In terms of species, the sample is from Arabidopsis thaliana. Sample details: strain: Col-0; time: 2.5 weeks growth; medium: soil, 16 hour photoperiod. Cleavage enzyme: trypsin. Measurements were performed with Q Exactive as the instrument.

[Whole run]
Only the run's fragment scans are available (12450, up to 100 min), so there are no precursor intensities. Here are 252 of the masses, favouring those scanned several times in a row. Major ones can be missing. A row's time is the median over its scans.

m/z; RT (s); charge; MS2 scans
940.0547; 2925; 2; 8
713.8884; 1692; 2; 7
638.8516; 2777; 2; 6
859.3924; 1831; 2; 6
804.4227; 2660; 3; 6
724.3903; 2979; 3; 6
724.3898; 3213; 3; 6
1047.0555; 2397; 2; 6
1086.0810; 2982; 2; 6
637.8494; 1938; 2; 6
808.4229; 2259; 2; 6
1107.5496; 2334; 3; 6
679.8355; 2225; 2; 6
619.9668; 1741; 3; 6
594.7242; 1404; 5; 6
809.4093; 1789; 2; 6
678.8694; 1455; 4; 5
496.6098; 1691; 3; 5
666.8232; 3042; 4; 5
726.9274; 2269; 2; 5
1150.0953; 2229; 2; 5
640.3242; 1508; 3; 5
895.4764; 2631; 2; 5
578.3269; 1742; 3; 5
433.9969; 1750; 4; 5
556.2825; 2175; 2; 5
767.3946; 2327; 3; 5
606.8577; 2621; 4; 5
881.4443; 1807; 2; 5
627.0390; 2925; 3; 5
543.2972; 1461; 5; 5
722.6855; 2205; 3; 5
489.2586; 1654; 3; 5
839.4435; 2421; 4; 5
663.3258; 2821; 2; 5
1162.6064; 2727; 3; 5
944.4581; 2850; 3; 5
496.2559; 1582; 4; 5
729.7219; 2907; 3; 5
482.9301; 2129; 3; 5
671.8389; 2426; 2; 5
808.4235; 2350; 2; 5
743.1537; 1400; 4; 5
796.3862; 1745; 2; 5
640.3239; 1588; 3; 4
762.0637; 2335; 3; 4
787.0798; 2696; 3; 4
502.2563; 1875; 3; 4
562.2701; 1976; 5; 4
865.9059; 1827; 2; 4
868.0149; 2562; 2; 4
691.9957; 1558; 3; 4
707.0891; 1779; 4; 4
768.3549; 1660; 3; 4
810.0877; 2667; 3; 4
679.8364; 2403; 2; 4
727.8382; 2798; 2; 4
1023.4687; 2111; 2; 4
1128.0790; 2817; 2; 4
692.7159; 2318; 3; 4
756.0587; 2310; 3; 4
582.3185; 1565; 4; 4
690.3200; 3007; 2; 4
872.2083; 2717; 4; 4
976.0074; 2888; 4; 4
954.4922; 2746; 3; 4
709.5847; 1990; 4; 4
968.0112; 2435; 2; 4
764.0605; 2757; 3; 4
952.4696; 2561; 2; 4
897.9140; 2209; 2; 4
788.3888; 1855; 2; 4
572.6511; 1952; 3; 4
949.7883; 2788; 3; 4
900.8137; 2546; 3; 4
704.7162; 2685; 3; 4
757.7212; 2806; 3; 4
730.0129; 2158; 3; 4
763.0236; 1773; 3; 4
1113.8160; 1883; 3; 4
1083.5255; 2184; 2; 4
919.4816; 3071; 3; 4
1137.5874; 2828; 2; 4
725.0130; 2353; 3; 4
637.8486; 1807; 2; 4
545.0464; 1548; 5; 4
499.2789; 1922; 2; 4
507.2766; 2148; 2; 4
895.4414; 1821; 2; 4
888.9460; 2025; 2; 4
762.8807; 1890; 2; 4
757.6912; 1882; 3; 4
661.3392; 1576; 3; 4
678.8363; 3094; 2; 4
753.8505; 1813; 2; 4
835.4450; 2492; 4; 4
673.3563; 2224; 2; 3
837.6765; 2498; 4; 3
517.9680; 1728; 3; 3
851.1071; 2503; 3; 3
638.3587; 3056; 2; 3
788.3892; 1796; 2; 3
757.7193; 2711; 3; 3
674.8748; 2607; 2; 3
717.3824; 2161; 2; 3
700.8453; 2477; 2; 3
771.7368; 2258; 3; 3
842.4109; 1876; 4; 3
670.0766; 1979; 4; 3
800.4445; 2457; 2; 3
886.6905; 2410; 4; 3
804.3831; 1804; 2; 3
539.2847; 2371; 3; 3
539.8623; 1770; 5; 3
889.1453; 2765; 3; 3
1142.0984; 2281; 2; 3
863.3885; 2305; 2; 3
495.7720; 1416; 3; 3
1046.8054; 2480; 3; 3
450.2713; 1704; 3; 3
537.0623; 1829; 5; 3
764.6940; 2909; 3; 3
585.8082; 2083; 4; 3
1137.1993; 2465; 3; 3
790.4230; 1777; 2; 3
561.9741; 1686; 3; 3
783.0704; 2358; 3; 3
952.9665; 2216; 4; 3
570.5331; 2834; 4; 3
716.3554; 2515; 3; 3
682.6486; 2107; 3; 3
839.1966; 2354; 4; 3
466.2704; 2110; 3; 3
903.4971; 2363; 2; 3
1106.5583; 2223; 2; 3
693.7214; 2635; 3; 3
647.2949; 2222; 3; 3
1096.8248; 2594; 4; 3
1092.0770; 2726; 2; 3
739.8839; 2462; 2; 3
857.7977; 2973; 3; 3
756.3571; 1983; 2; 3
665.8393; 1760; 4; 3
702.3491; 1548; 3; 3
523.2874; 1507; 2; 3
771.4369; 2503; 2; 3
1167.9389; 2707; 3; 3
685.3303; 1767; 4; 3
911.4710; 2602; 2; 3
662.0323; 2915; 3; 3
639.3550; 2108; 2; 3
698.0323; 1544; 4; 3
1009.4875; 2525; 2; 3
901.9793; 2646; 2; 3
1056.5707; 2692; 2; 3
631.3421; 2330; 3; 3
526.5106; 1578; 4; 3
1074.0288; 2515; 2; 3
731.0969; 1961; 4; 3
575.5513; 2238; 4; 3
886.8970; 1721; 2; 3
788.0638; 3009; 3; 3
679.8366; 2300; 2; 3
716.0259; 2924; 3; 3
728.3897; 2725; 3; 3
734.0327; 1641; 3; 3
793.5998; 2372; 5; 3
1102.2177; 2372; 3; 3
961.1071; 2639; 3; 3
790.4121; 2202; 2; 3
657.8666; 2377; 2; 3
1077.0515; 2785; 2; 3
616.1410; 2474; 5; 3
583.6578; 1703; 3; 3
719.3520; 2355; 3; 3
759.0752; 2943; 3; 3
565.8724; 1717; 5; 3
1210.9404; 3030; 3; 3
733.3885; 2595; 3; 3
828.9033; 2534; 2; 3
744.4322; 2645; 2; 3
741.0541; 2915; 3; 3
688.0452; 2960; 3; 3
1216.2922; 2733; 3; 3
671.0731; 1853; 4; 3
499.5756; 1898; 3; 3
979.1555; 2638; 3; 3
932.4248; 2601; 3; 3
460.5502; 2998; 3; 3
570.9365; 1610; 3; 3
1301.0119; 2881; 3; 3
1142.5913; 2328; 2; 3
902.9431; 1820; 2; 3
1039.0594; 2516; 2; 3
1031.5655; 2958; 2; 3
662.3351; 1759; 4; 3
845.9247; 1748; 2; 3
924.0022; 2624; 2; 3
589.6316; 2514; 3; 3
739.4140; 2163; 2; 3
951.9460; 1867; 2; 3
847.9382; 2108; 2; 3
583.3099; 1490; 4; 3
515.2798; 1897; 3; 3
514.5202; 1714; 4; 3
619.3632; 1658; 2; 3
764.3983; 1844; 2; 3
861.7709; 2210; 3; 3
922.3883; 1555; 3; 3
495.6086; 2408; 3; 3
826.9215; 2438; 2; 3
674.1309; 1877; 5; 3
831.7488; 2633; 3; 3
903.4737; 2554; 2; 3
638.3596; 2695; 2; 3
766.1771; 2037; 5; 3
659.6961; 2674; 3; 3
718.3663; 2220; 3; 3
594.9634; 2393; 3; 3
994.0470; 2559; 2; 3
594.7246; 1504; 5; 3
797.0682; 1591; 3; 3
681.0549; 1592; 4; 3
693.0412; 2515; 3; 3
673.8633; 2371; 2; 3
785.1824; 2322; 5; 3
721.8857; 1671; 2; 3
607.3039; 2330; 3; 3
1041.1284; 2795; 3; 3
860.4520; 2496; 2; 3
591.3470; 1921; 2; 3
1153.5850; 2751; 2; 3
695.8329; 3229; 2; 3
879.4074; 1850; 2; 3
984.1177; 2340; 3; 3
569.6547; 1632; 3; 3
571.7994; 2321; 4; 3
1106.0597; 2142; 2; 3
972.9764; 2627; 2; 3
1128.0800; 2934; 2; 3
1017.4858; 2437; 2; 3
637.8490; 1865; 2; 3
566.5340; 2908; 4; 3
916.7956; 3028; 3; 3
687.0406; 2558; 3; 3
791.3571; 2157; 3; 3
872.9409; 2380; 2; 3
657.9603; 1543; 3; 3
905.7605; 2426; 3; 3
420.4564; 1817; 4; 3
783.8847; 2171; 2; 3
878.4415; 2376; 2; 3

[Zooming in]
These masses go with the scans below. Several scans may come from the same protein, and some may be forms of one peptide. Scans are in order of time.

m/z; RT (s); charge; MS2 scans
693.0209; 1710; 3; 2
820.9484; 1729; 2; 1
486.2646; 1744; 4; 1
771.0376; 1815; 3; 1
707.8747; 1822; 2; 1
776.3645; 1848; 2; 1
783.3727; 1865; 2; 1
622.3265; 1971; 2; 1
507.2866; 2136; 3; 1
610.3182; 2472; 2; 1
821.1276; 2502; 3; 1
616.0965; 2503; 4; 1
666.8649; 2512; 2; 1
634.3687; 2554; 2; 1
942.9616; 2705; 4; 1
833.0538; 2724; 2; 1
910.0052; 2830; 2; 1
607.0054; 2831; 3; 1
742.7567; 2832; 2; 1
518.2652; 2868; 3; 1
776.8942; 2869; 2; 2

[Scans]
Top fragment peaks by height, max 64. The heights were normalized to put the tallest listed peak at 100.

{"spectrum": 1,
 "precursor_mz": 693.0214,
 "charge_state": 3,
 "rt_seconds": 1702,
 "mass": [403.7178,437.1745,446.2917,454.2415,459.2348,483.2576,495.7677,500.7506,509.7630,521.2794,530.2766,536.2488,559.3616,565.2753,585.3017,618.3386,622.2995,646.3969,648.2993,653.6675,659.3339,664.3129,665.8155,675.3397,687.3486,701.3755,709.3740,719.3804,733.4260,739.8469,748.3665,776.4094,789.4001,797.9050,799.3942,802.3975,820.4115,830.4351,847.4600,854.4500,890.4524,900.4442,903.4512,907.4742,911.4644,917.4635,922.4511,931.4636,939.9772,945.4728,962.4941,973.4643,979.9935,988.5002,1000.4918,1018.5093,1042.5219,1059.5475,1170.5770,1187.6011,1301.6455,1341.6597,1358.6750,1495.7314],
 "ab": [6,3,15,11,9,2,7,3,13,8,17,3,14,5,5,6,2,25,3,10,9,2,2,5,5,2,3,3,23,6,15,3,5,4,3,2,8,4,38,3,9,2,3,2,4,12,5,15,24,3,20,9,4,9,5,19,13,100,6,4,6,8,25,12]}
Fragment annotation: y5 (559.36) | y6 +S (646.40) | y7 +S (733.43) | y8 +N (847.46) | y9 +D (962.49) | y10 +P (1059.55) | y10(2+) (530.28) | y11 +Q (1187.60) | y12 +N (1301.65) | y13 +G (1358.68) | y14 +H (1495.73) | y14(2+) (748.37) | y15(2+) +V (797.91) | y16(2+) +L (854.45) | y17(2+) +N (911.46) | y18(2+) +G (939.98) | y19(2+) +P (988.50) | b5 (483.26) | b7 +VH (719.38) | b8 +G (776.41) | b9 +N (890.45) | b10 +Q (1018.51) | b10(2+) (509.76) | y8-17 (830.44) | y9-17 (945.47) | y10-17 (1042.52) | y10-18(2+) (521.28) | y11-17 (1170.58) | y11-18(2+) (585.30) | y13-17 (1341.66) | y14-17(2+) (739.85) | y15-17(2+) (789.40) | y18-17(2+) (931.46) | y19-17(2+) (979.99) | b7-18 (701.38) | b10-18 (1000.49) | b10-18(2+) (500.75) | b13-17(2+) (664.31) | p-17(3+) (687.35) | internal-PGNLVH (618.34)
Match: TPGNLVHGNQPDNSSLTIGR (99%)
Source protein: Outer envelope protein 80, chloroplastic (OEP80, Q9C5J8)

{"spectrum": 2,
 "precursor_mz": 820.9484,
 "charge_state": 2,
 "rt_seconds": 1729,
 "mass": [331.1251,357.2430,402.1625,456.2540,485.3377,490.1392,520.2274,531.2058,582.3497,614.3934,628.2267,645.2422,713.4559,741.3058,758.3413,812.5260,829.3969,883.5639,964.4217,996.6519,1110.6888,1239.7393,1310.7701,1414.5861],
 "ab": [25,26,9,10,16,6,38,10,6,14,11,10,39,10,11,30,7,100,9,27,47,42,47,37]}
Fragment annotation: y5 (614.39) | y6 +V (713.46) | y7 +V (812.53) | y8 +A (883.56) | y9 +I (996.65) | y10 +N (1110.69) | y11 +E (1239.74) | y12 +A (1310.77) | b3 +SNE (331.13) | b4 +A (402.16) | b5 +E (531.21) | b6 +N (645.24) | b6-17 (628.23) | b7-17 (741.31)
Match: SNEAENIAVVEKPLK (99%)
Source protein: Isoamylase 1, chloroplastic (ISA1, O04196)

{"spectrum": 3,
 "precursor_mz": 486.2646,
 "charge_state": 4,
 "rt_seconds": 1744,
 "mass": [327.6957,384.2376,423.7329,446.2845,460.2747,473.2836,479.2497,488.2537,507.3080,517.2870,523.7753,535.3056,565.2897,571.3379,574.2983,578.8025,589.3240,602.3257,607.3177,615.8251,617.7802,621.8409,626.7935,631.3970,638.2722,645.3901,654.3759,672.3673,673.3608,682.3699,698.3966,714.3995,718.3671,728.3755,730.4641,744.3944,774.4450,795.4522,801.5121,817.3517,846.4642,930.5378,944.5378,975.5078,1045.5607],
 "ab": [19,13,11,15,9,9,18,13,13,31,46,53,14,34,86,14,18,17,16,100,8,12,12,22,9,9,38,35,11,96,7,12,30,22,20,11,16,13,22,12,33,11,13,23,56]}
Fragment annotation: y4 (460.27) | y5 +E (589.32) | y6 +E (718.37) | y7 +K (846.46) | y7(2+) (423.73) | y8 +E (975.51) | y8(2+) (488.25) | y9(2+) +A (523.78) | y10(2+) +T (574.30) | b5 (535.31) | b6 +F (682.37) | b7 +L (795.45) | y8-18(2+) (479.25) | y10-18(2+) (565.29) | y11-18(2+) (621.84) | b5-18 (517.29) | a5 (507.31) | a6 (654.38)
Match: PRPPSFLTAEKEEEIAK (99%)
Source protein: Eukaryotic translation initiation factor 3 subunit B (TIF3B1, Q9C5Z1)

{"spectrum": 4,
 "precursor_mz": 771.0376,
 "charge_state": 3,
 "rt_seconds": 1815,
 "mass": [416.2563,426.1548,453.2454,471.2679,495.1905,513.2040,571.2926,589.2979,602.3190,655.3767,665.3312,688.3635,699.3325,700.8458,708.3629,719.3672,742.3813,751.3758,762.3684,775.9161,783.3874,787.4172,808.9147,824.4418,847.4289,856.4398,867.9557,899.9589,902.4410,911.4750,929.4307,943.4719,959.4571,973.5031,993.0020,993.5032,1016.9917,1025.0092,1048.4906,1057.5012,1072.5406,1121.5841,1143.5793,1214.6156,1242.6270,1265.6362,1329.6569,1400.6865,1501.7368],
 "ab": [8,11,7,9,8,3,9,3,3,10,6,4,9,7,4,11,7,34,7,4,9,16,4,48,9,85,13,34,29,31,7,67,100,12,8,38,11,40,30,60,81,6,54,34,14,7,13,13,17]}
Fragment annotation: y6 (708.36) | y9 +PHD (1057.50) | y11 +GK (1242.63) | y12 +S (1329.66) | y12(2+) (665.33) | y13 +A (1400.69) | y13(2+) (700.85) | y14 +T (1501.74) | y14(2+) (751.38) | y16(2+) +PL (856.44) | y17(2+) +S (899.96) | y18(2+) +S (943.47) | y19(2+) +Y (1025.01) | b4 (513.20) | y9-64 (993.50) | y16-64(2+) (824.44) | y16-18(2+) (847.43) | y17-64(2+) (867.96) | y18-64(2+) (911.48) | y19-64(2+) (993.00) | b4-18 (495.19)
Match: DFYSSPLTASGKPHDETM(ox)LAK (99%)
Source protein: Outer envelope protein 80, chloroplastic (OEP80, Q9C5J8)

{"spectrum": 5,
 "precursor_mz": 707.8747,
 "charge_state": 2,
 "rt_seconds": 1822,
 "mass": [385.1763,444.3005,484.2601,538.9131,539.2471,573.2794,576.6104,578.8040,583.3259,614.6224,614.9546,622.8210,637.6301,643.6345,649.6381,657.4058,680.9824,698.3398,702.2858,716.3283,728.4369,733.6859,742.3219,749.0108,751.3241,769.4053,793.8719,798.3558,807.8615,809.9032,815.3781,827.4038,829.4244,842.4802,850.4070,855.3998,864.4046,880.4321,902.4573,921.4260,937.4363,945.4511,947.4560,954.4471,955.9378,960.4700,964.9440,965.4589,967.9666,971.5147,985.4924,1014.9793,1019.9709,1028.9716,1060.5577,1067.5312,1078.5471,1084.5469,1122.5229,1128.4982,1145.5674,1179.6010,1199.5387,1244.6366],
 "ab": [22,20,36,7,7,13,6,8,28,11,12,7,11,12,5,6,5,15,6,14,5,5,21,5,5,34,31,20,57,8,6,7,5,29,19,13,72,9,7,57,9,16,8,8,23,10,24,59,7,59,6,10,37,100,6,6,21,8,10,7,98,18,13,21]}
Fragment annotation: y6 (657.41) | y7 +A (728.44) | y8 +N (842.48) | y9 +E (971.51) | y10 +C(pam) (1145.57) | y11 +V (1244.64) | y11(2+) (622.82) | b5 (573.28) | b10 (1084.55) | b9-17 (954.45) | b10-17 (1067.53)
Match: GLVC(pam)ENANVLPSK (90%)
Source protein: Outer envelope protein 80, chloroplastic (OEP80, Q9C5J8)

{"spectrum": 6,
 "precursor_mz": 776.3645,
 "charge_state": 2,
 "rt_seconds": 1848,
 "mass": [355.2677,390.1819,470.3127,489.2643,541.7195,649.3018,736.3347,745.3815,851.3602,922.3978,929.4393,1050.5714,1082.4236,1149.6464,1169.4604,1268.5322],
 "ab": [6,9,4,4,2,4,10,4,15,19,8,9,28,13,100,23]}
Fragment annotation: y5 (489.26) | y6 +C(cam) (649.30) | y7 +S (736.33) | y8 +D (851.36) | y9 +A (922.40) | y10 +C(cam) (1082.42) | y10(2+) (541.72) | y11 +S (1169.46) | y12 +V (1268.53)
Match: LGLVSC(cam)ADSC(cam)VGDAK (99%)
Source protein: ABC transporter G family member 7 (ABCG7, Q9ZU35)

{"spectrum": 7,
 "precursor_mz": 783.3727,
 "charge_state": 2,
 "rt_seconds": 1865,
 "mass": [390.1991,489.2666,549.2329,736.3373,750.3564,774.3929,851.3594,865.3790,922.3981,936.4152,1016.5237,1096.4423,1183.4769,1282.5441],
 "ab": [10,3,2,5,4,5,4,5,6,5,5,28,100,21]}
Fragment annotation: none
Match: no confident match

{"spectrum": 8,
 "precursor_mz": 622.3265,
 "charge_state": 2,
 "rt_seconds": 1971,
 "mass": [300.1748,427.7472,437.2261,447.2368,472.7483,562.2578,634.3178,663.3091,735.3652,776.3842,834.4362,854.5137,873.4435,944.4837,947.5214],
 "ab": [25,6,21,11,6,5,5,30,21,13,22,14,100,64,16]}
Fragment annotation: y4 (447.24) | y5 +D (562.26) | y6 +T (663.31) | y7 +I (776.38) | y8 +P (873.44) | y8(2+) (437.23) | y9 +A (944.48) | y9(2+) (472.75) | b2 +LW (300.17)
Match: LWAPITDSNAR (99%)
Source protein: Delta-1-pyrroline-5-carboxylate synthase A (P5CSA, P54887)

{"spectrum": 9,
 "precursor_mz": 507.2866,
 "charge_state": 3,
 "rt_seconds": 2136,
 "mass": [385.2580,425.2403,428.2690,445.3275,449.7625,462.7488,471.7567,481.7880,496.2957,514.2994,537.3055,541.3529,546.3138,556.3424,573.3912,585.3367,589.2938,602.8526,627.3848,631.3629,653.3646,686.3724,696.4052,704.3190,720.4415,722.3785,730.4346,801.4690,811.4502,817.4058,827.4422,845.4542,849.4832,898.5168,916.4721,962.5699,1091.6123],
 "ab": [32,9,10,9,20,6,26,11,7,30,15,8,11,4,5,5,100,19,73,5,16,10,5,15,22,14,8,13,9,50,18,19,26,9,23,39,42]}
Fragment annotation: y6 (720.44) | y7 +E (849.48) | y8 +L (962.57) | y8(2+) (481.79) | y9 +E (1091.61) | y9(2+) (546.31) | y10(2+) +I (602.85) | y5-17 (556.34) | y9-18(2+) (537.31)
Match: DTVIELEFQGIKK (90%)
Source protein: V-type proton ATPase catalytic subunit A (VHA-A, O23654)

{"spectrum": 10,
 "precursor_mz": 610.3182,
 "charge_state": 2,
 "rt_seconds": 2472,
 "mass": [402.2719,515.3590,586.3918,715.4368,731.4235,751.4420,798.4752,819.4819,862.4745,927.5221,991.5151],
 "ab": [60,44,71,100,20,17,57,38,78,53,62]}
Fragment annotation: y4 (402.27) | y5 +L (515.36) | y6 +A (586.39) | y7 +E (715.44) | y8 +M(ox) (862.47) | y9 +E (991.52) | y8-64 (798.48) | y9-64 (927.52)
Match: DLEM(ox)EALAALK (99%)
Source protein: Outer envelope protein 80, chloroplastic (OEP80, Q9C5J8)

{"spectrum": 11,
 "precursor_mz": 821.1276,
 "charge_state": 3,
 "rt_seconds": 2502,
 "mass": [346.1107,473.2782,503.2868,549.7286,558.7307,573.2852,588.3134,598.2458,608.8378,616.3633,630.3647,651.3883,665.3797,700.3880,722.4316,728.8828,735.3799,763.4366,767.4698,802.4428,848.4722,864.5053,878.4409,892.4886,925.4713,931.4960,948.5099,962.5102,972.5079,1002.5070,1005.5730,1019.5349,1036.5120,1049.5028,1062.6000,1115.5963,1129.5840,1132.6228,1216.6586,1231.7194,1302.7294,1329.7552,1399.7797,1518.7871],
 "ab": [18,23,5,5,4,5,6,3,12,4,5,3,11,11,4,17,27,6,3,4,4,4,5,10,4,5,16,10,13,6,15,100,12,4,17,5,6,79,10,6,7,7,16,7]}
Fragment annotation: y4 (473.28) | y5 +D (588.31) | y6 +F (735.38) | y7 +I (848.47) | y8 +N (962.51) | y9 +G (1019.53) | y10 +L (1132.62) | y12 +GI (1302.73) | y13 +P (1399.78) | y13(2+) (700.39) | b7 (763.44) | b8 +E (892.49) | b9 +L (1005.57) | b9(2+) (503.29) | b10 +G (1062.60) | b12 +PG (1216.66) | b12(2+) (608.84) | b13 +I (1329.76) | b13(2+) (665.38) | y9-17 (1002.51) | y10-17 (1115.60)
Match: THKPLSVELGPGILGNIFDGIQR (99%)
Source protein: V-type proton ATPase catalytic subunit A (VHA-A, O23654)

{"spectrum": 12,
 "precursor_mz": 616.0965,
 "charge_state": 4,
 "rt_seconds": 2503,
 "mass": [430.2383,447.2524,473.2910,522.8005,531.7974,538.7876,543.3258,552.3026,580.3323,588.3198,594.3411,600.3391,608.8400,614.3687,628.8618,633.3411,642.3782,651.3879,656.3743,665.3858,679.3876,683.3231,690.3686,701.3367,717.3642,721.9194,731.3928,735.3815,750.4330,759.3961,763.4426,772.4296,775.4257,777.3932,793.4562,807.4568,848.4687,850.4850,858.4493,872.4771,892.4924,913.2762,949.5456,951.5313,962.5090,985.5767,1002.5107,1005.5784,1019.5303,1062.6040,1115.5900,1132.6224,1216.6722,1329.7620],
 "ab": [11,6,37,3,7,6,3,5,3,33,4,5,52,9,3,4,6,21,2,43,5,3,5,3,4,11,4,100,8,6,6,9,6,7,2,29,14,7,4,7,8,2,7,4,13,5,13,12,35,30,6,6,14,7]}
Same neutral mass as scan 11, at another charge and at about the same time. Recurring here: that scan's b13, b13(2+), y5, y6, y7, y8, y9 and y10.
Fragment annotation: y4 (473.29) | y5 +D (588.32) | y6 +F (735.38) | y7 +I (848.47) | y8 +N (962.51) | y9 +G (1019.53) | y10 +L (1132.62) | b7 (763.44) | b8 +E (892.49) | b9 +L (1005.58) | b10 +G (1062.60) | b10(2+) (531.80) | b11(2+) +P (580.33) | b12 +G (1216.67) | b12(2+) (608.84) | b13 +I (1329.76) | b13(2+) (665.39) | b14(2+) +L (721.92) | b15(2+) +G (750.43) | b16(2+) +N (807.46) | y6-18 (717.36) | y9-17 (1002.51) | y10-17 (1115.59) | b10-18(2+) (522.80) | b13-18(2+) (656.37)
Match: THKPLSVELGPGILGNIFDGIQR (99%)
Source protein: V-type proton ATPase catalytic subunit A (VHA-A, O23654)

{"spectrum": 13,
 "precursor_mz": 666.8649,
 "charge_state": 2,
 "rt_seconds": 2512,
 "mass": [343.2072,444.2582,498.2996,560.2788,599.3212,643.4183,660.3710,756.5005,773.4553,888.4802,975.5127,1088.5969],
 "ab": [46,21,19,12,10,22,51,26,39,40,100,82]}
Fragment annotation: y6 (660.37) | y7 +I (773.46) | y8 +D (888.48) | y9 +S (975.51) | y10 +L (1088.60) | b5 (560.28)
Match: MLLSDIGIDLSR (90%)
Source protein: Bifunctional aspartokinase/homoserine dehydrogenase 2, chloroplastic (AKHSDH2, O81852)

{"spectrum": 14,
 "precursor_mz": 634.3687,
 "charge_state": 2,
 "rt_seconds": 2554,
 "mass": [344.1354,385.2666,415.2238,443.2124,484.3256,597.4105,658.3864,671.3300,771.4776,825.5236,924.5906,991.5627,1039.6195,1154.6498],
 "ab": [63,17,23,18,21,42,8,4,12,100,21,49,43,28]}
Fragment annotation: y4 (484.33) | y5 +L (597.41) | y7 +ID (825.52) | y8 +V (924.59) | y9 +D (1039.62) | y10 +D (1154.65) | b4 (443.21) | b6 +ID (671.33) | a4 (415.22)
Match: LDDVIDLVIPR (99%)
Source protein: Delta-1-pyrroline-5-carboxylate synthase A (P5CSA, P54887) (or a close relative)

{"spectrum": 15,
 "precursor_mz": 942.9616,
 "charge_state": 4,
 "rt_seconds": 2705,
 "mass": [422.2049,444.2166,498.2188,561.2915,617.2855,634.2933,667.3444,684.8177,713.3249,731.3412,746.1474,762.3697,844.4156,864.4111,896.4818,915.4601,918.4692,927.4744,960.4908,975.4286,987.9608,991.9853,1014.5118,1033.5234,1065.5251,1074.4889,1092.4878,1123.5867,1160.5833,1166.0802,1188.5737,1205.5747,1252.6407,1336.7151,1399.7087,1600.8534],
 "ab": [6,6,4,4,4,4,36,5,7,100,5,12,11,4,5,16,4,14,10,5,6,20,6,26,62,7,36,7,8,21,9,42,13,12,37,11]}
Fragment annotation: y4 (422.20) | y6 +PD (634.29) | y7 +P (731.34) | y8 +L (844.42) | y9 +A (915.46) | y10 +V (1014.51) | y17(2+) (927.47) | y18(2+) +E (991.99) | y19(2+) +F (1065.53) | b7 (762.37) | b11 (1092.49) | b12 +L (1205.57) | y7-64 (667.34) | y7-18 (713.32) | y17-18(2+) (918.47) | y19-64(2+) (1033.52) | b11-18 (1074.49)
Match: FVEGDTITGGDLYATVFENTLM(ox)NHLVALPPDAM(ox)GK (90%)
Source protein: V-type proton ATPase catalytic subunit A (VHA-A, O23654)

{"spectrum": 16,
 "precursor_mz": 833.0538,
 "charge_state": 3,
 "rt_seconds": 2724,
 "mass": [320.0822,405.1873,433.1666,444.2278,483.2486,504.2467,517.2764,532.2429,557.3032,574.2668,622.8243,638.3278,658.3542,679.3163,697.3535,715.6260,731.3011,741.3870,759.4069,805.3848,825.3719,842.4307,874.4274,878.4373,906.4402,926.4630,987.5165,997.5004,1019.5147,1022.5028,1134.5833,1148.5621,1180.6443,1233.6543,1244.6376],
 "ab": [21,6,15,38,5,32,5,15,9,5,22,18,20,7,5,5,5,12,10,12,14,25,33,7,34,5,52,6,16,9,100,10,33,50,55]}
Fragment annotation: y4 (444.23) | y5 +L (557.30) | y6 +T (658.35) | y7 +M(ox) (805.38) | y8 +T (906.44) | y9 +L (1019.51) | y11 +PQ (1244.64) | y11(2+) (622.82) | b7 (731.30) | y7-64 (741.39) | y11-64 (1180.64)
Match: GNEMAEVLM(ox)DFPQLTM(ox)TLPDGR (80%); GNEM(ox)AEVLMDFPQLTM(ox)TLPDGR (10%)
Source protein: V-type proton ATPase catalytic subunit A (VHA-A, O23654)

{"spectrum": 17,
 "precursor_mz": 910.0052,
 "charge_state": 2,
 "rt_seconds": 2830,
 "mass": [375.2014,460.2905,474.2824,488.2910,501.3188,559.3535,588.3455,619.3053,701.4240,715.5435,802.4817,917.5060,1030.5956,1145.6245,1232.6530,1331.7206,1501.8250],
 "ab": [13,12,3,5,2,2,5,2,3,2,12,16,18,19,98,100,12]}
Fragment annotation: y5 (501.32) | y6 +S (588.35) | y7 +L (701.42) | y8 +T (802.48) | y9 +D (917.51) | y10 +I (1030.60) | y11 +D (1145.62) | y12 +S (1232.65) | y13 +V (1331.72) | y15 +GI (1501.83) | b4 (375.20) | b5 +I (488.29) | a5 (460.29)
Match: GLFGIVSDIDTLSGGIVR (99%)
Source protein: Outer envelope protein 80, chloroplastic (OEP80, Q9C5J8)

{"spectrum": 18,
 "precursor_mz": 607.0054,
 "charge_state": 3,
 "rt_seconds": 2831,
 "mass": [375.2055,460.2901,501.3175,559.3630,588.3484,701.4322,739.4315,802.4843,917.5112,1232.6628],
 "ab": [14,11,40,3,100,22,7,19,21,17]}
Same neutral mass as scan 17, in a different charge state and at about the same time. The peaks in common include scan 17's b4, y5, y6, y7, y8, y9 and y12.
Fragment annotation: y5 (501.32) | y6 +S (588.35) | y7 +L (701.43) | y8 +T (802.48) | y9 +D (917.51) | y12 +SDI (1232.66) | b4 (375.21)
Match: GLFGIVSDIDTLSGGIVR (90%)
Source protein: Outer envelope protein 80, chloroplastic (OEP80, Q9C5J8)

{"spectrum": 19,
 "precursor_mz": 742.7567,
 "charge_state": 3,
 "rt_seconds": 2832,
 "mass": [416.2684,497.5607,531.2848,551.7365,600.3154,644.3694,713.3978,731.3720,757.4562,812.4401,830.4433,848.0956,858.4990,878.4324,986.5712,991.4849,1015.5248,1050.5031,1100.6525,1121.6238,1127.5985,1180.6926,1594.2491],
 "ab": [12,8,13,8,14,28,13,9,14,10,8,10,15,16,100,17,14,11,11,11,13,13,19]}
Fragment annotation: y3 +QLR (416.27) | y4 +D (531.28) | y5 +L (644.37) | y6 +L (757.46) | y7 +T (858.50) | y9 +GA (986.57) | b12 (1127.60)
Match: TTLAM(ox)GIVGPGLIGATLLDQLR (90%)
Source protein: Bifunctional aspartokinase/homoserine dehydrogenase 2, chloroplastic (AKHSDH2, O81852)

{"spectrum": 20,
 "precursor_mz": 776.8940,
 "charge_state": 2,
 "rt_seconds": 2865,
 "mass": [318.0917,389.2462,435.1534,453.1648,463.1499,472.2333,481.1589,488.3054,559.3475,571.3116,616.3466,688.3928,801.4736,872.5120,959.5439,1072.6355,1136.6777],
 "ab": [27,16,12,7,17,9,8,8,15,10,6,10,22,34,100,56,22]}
Fragment annotation: y3 +LEK (389.25) | y4 +V (488.31) | y5 +A (559.35) | y6 +E (688.39) | y7 +L (801.47) | y8 +A (872.51) | y9 +S (959.54) | y10 +L (1072.64) | b3 +DDS (318.09) | b4 +Y (481.16) | b4-18 (463.15) | a4 (453.16)
Match: DDSYLSALEAVLEK (99%)
Source protein: Bifunctional aspartokinase/homoserine dehydrogenase 2, chloroplastic (AKHSDH2, O81852)

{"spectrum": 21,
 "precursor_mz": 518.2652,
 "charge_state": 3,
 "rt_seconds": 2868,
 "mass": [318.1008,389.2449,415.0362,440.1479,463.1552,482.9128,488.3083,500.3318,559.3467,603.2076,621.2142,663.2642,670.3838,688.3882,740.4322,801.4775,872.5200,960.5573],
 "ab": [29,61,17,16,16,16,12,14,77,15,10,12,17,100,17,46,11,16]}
The same neutral mass as scan 20, at another charge and at about the same time. Recurring here: that scan's b3, y3, y4, y5, y6, y7 and y8.
Fragment annotation: y3 +LEK (389.24) | y4 +V (488.31) | y5 +A (559.35) | y6 +E (688.39) | y7 +L (801.48) | y8 +A (872.52) | b3 +DDS (318.10) | y6-18 (670.38) | b4-18 (463.16) | b6-18 (663.26)
Match: DDSYLSALEAVLEK (90%)
Source protein: Bifunctional aspartokinase/homoserine dehydrogenase 2, chloroplastic (AKHSDH2, O81852)

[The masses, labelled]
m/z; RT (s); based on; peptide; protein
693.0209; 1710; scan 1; TPGNLVHGNQPDNSSLTIGR; OEP80
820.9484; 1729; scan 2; SNEAENIAVVEKPLK; ISA1
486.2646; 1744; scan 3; PRPPSFLTAEKEEEIAK; TIF3B1
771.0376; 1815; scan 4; DFYSSPLTASGKPHDETM(ox)LAK; OEP80
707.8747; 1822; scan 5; GLVC(pam)ENANVLPSK; OEP80
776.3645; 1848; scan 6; LGLVSC(cam)ADSC(cam)VGDAK; ABCG7
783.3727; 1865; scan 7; unassigned; -
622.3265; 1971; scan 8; LWAPITDSNAR; P5CSA
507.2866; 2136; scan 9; DTVIELEFQGIKK; VHA-A
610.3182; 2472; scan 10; DLEM(ox)EALAALK; OEP80
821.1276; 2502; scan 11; THKPLSVELGPGILGNIFDGIQR; VHA-A
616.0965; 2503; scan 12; THKPLSVELGPGILGNIFDGIQR; VHA-A
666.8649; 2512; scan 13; MLLSDIGIDLSR; AKHSDH2
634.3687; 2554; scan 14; LDDVIDLVIPR; P5CSA (or a close relative)
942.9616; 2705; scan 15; FVEGDTITGGDLYATVFENTLM(ox)NHLVALPPDAM(ox)GK; VHA-A
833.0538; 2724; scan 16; GNEMAEVLM(ox)DFPQLTM(ox)TLPDGR (site uncertain); VHA-A
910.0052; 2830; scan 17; GLFGIVSDIDTLSGGIVR; OEP80
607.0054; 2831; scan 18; GLFGIVSDIDTLSGGIVR; OEP80
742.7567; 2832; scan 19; TTLAM(ox)GIVGPGLIGATLLDQLR; AKHSDH2
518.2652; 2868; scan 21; DDSYLSALEAVLEK; AKHSDH2
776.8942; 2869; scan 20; DDSYLSALEAVLEK; AKHSDH2

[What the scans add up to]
- Scans 1, 4, 5, 10, 17 and 18: 5 peptides of Outer envelope protein 80, chloroplastic (OEP80, Q9C5J8). These scans cover residues 181-191, 245-257, 291-308, 477-496 and 535-555 of its 732 residues.
- Scans 8 and 14: 2 peptides of Delta-1-pyrroline-5-carboxylate synthase A (P5CSA, P54887). These scans cover residues 286-296 and 480-490 of its 717 residues. 1 of the peptides could also come from a close relative.
- Scans 9, 11, 12, 15 and 16: 4 peptides of V-type proton ATPase catalytic subunit A (VHA-A, O23654). These scans cover residues 85-107, 143-177, 191-203 and 283-304 of its 623 residues.
- Scans 13, 19, 20 and 21: 3 peptides of Bifunctional aspartokinase/homoserine dehydrogenase 2, chloroplastic (AKHSDH2, O81852). These scans cover residues 145-158, 556-577 and 602-613 of its 916 residues.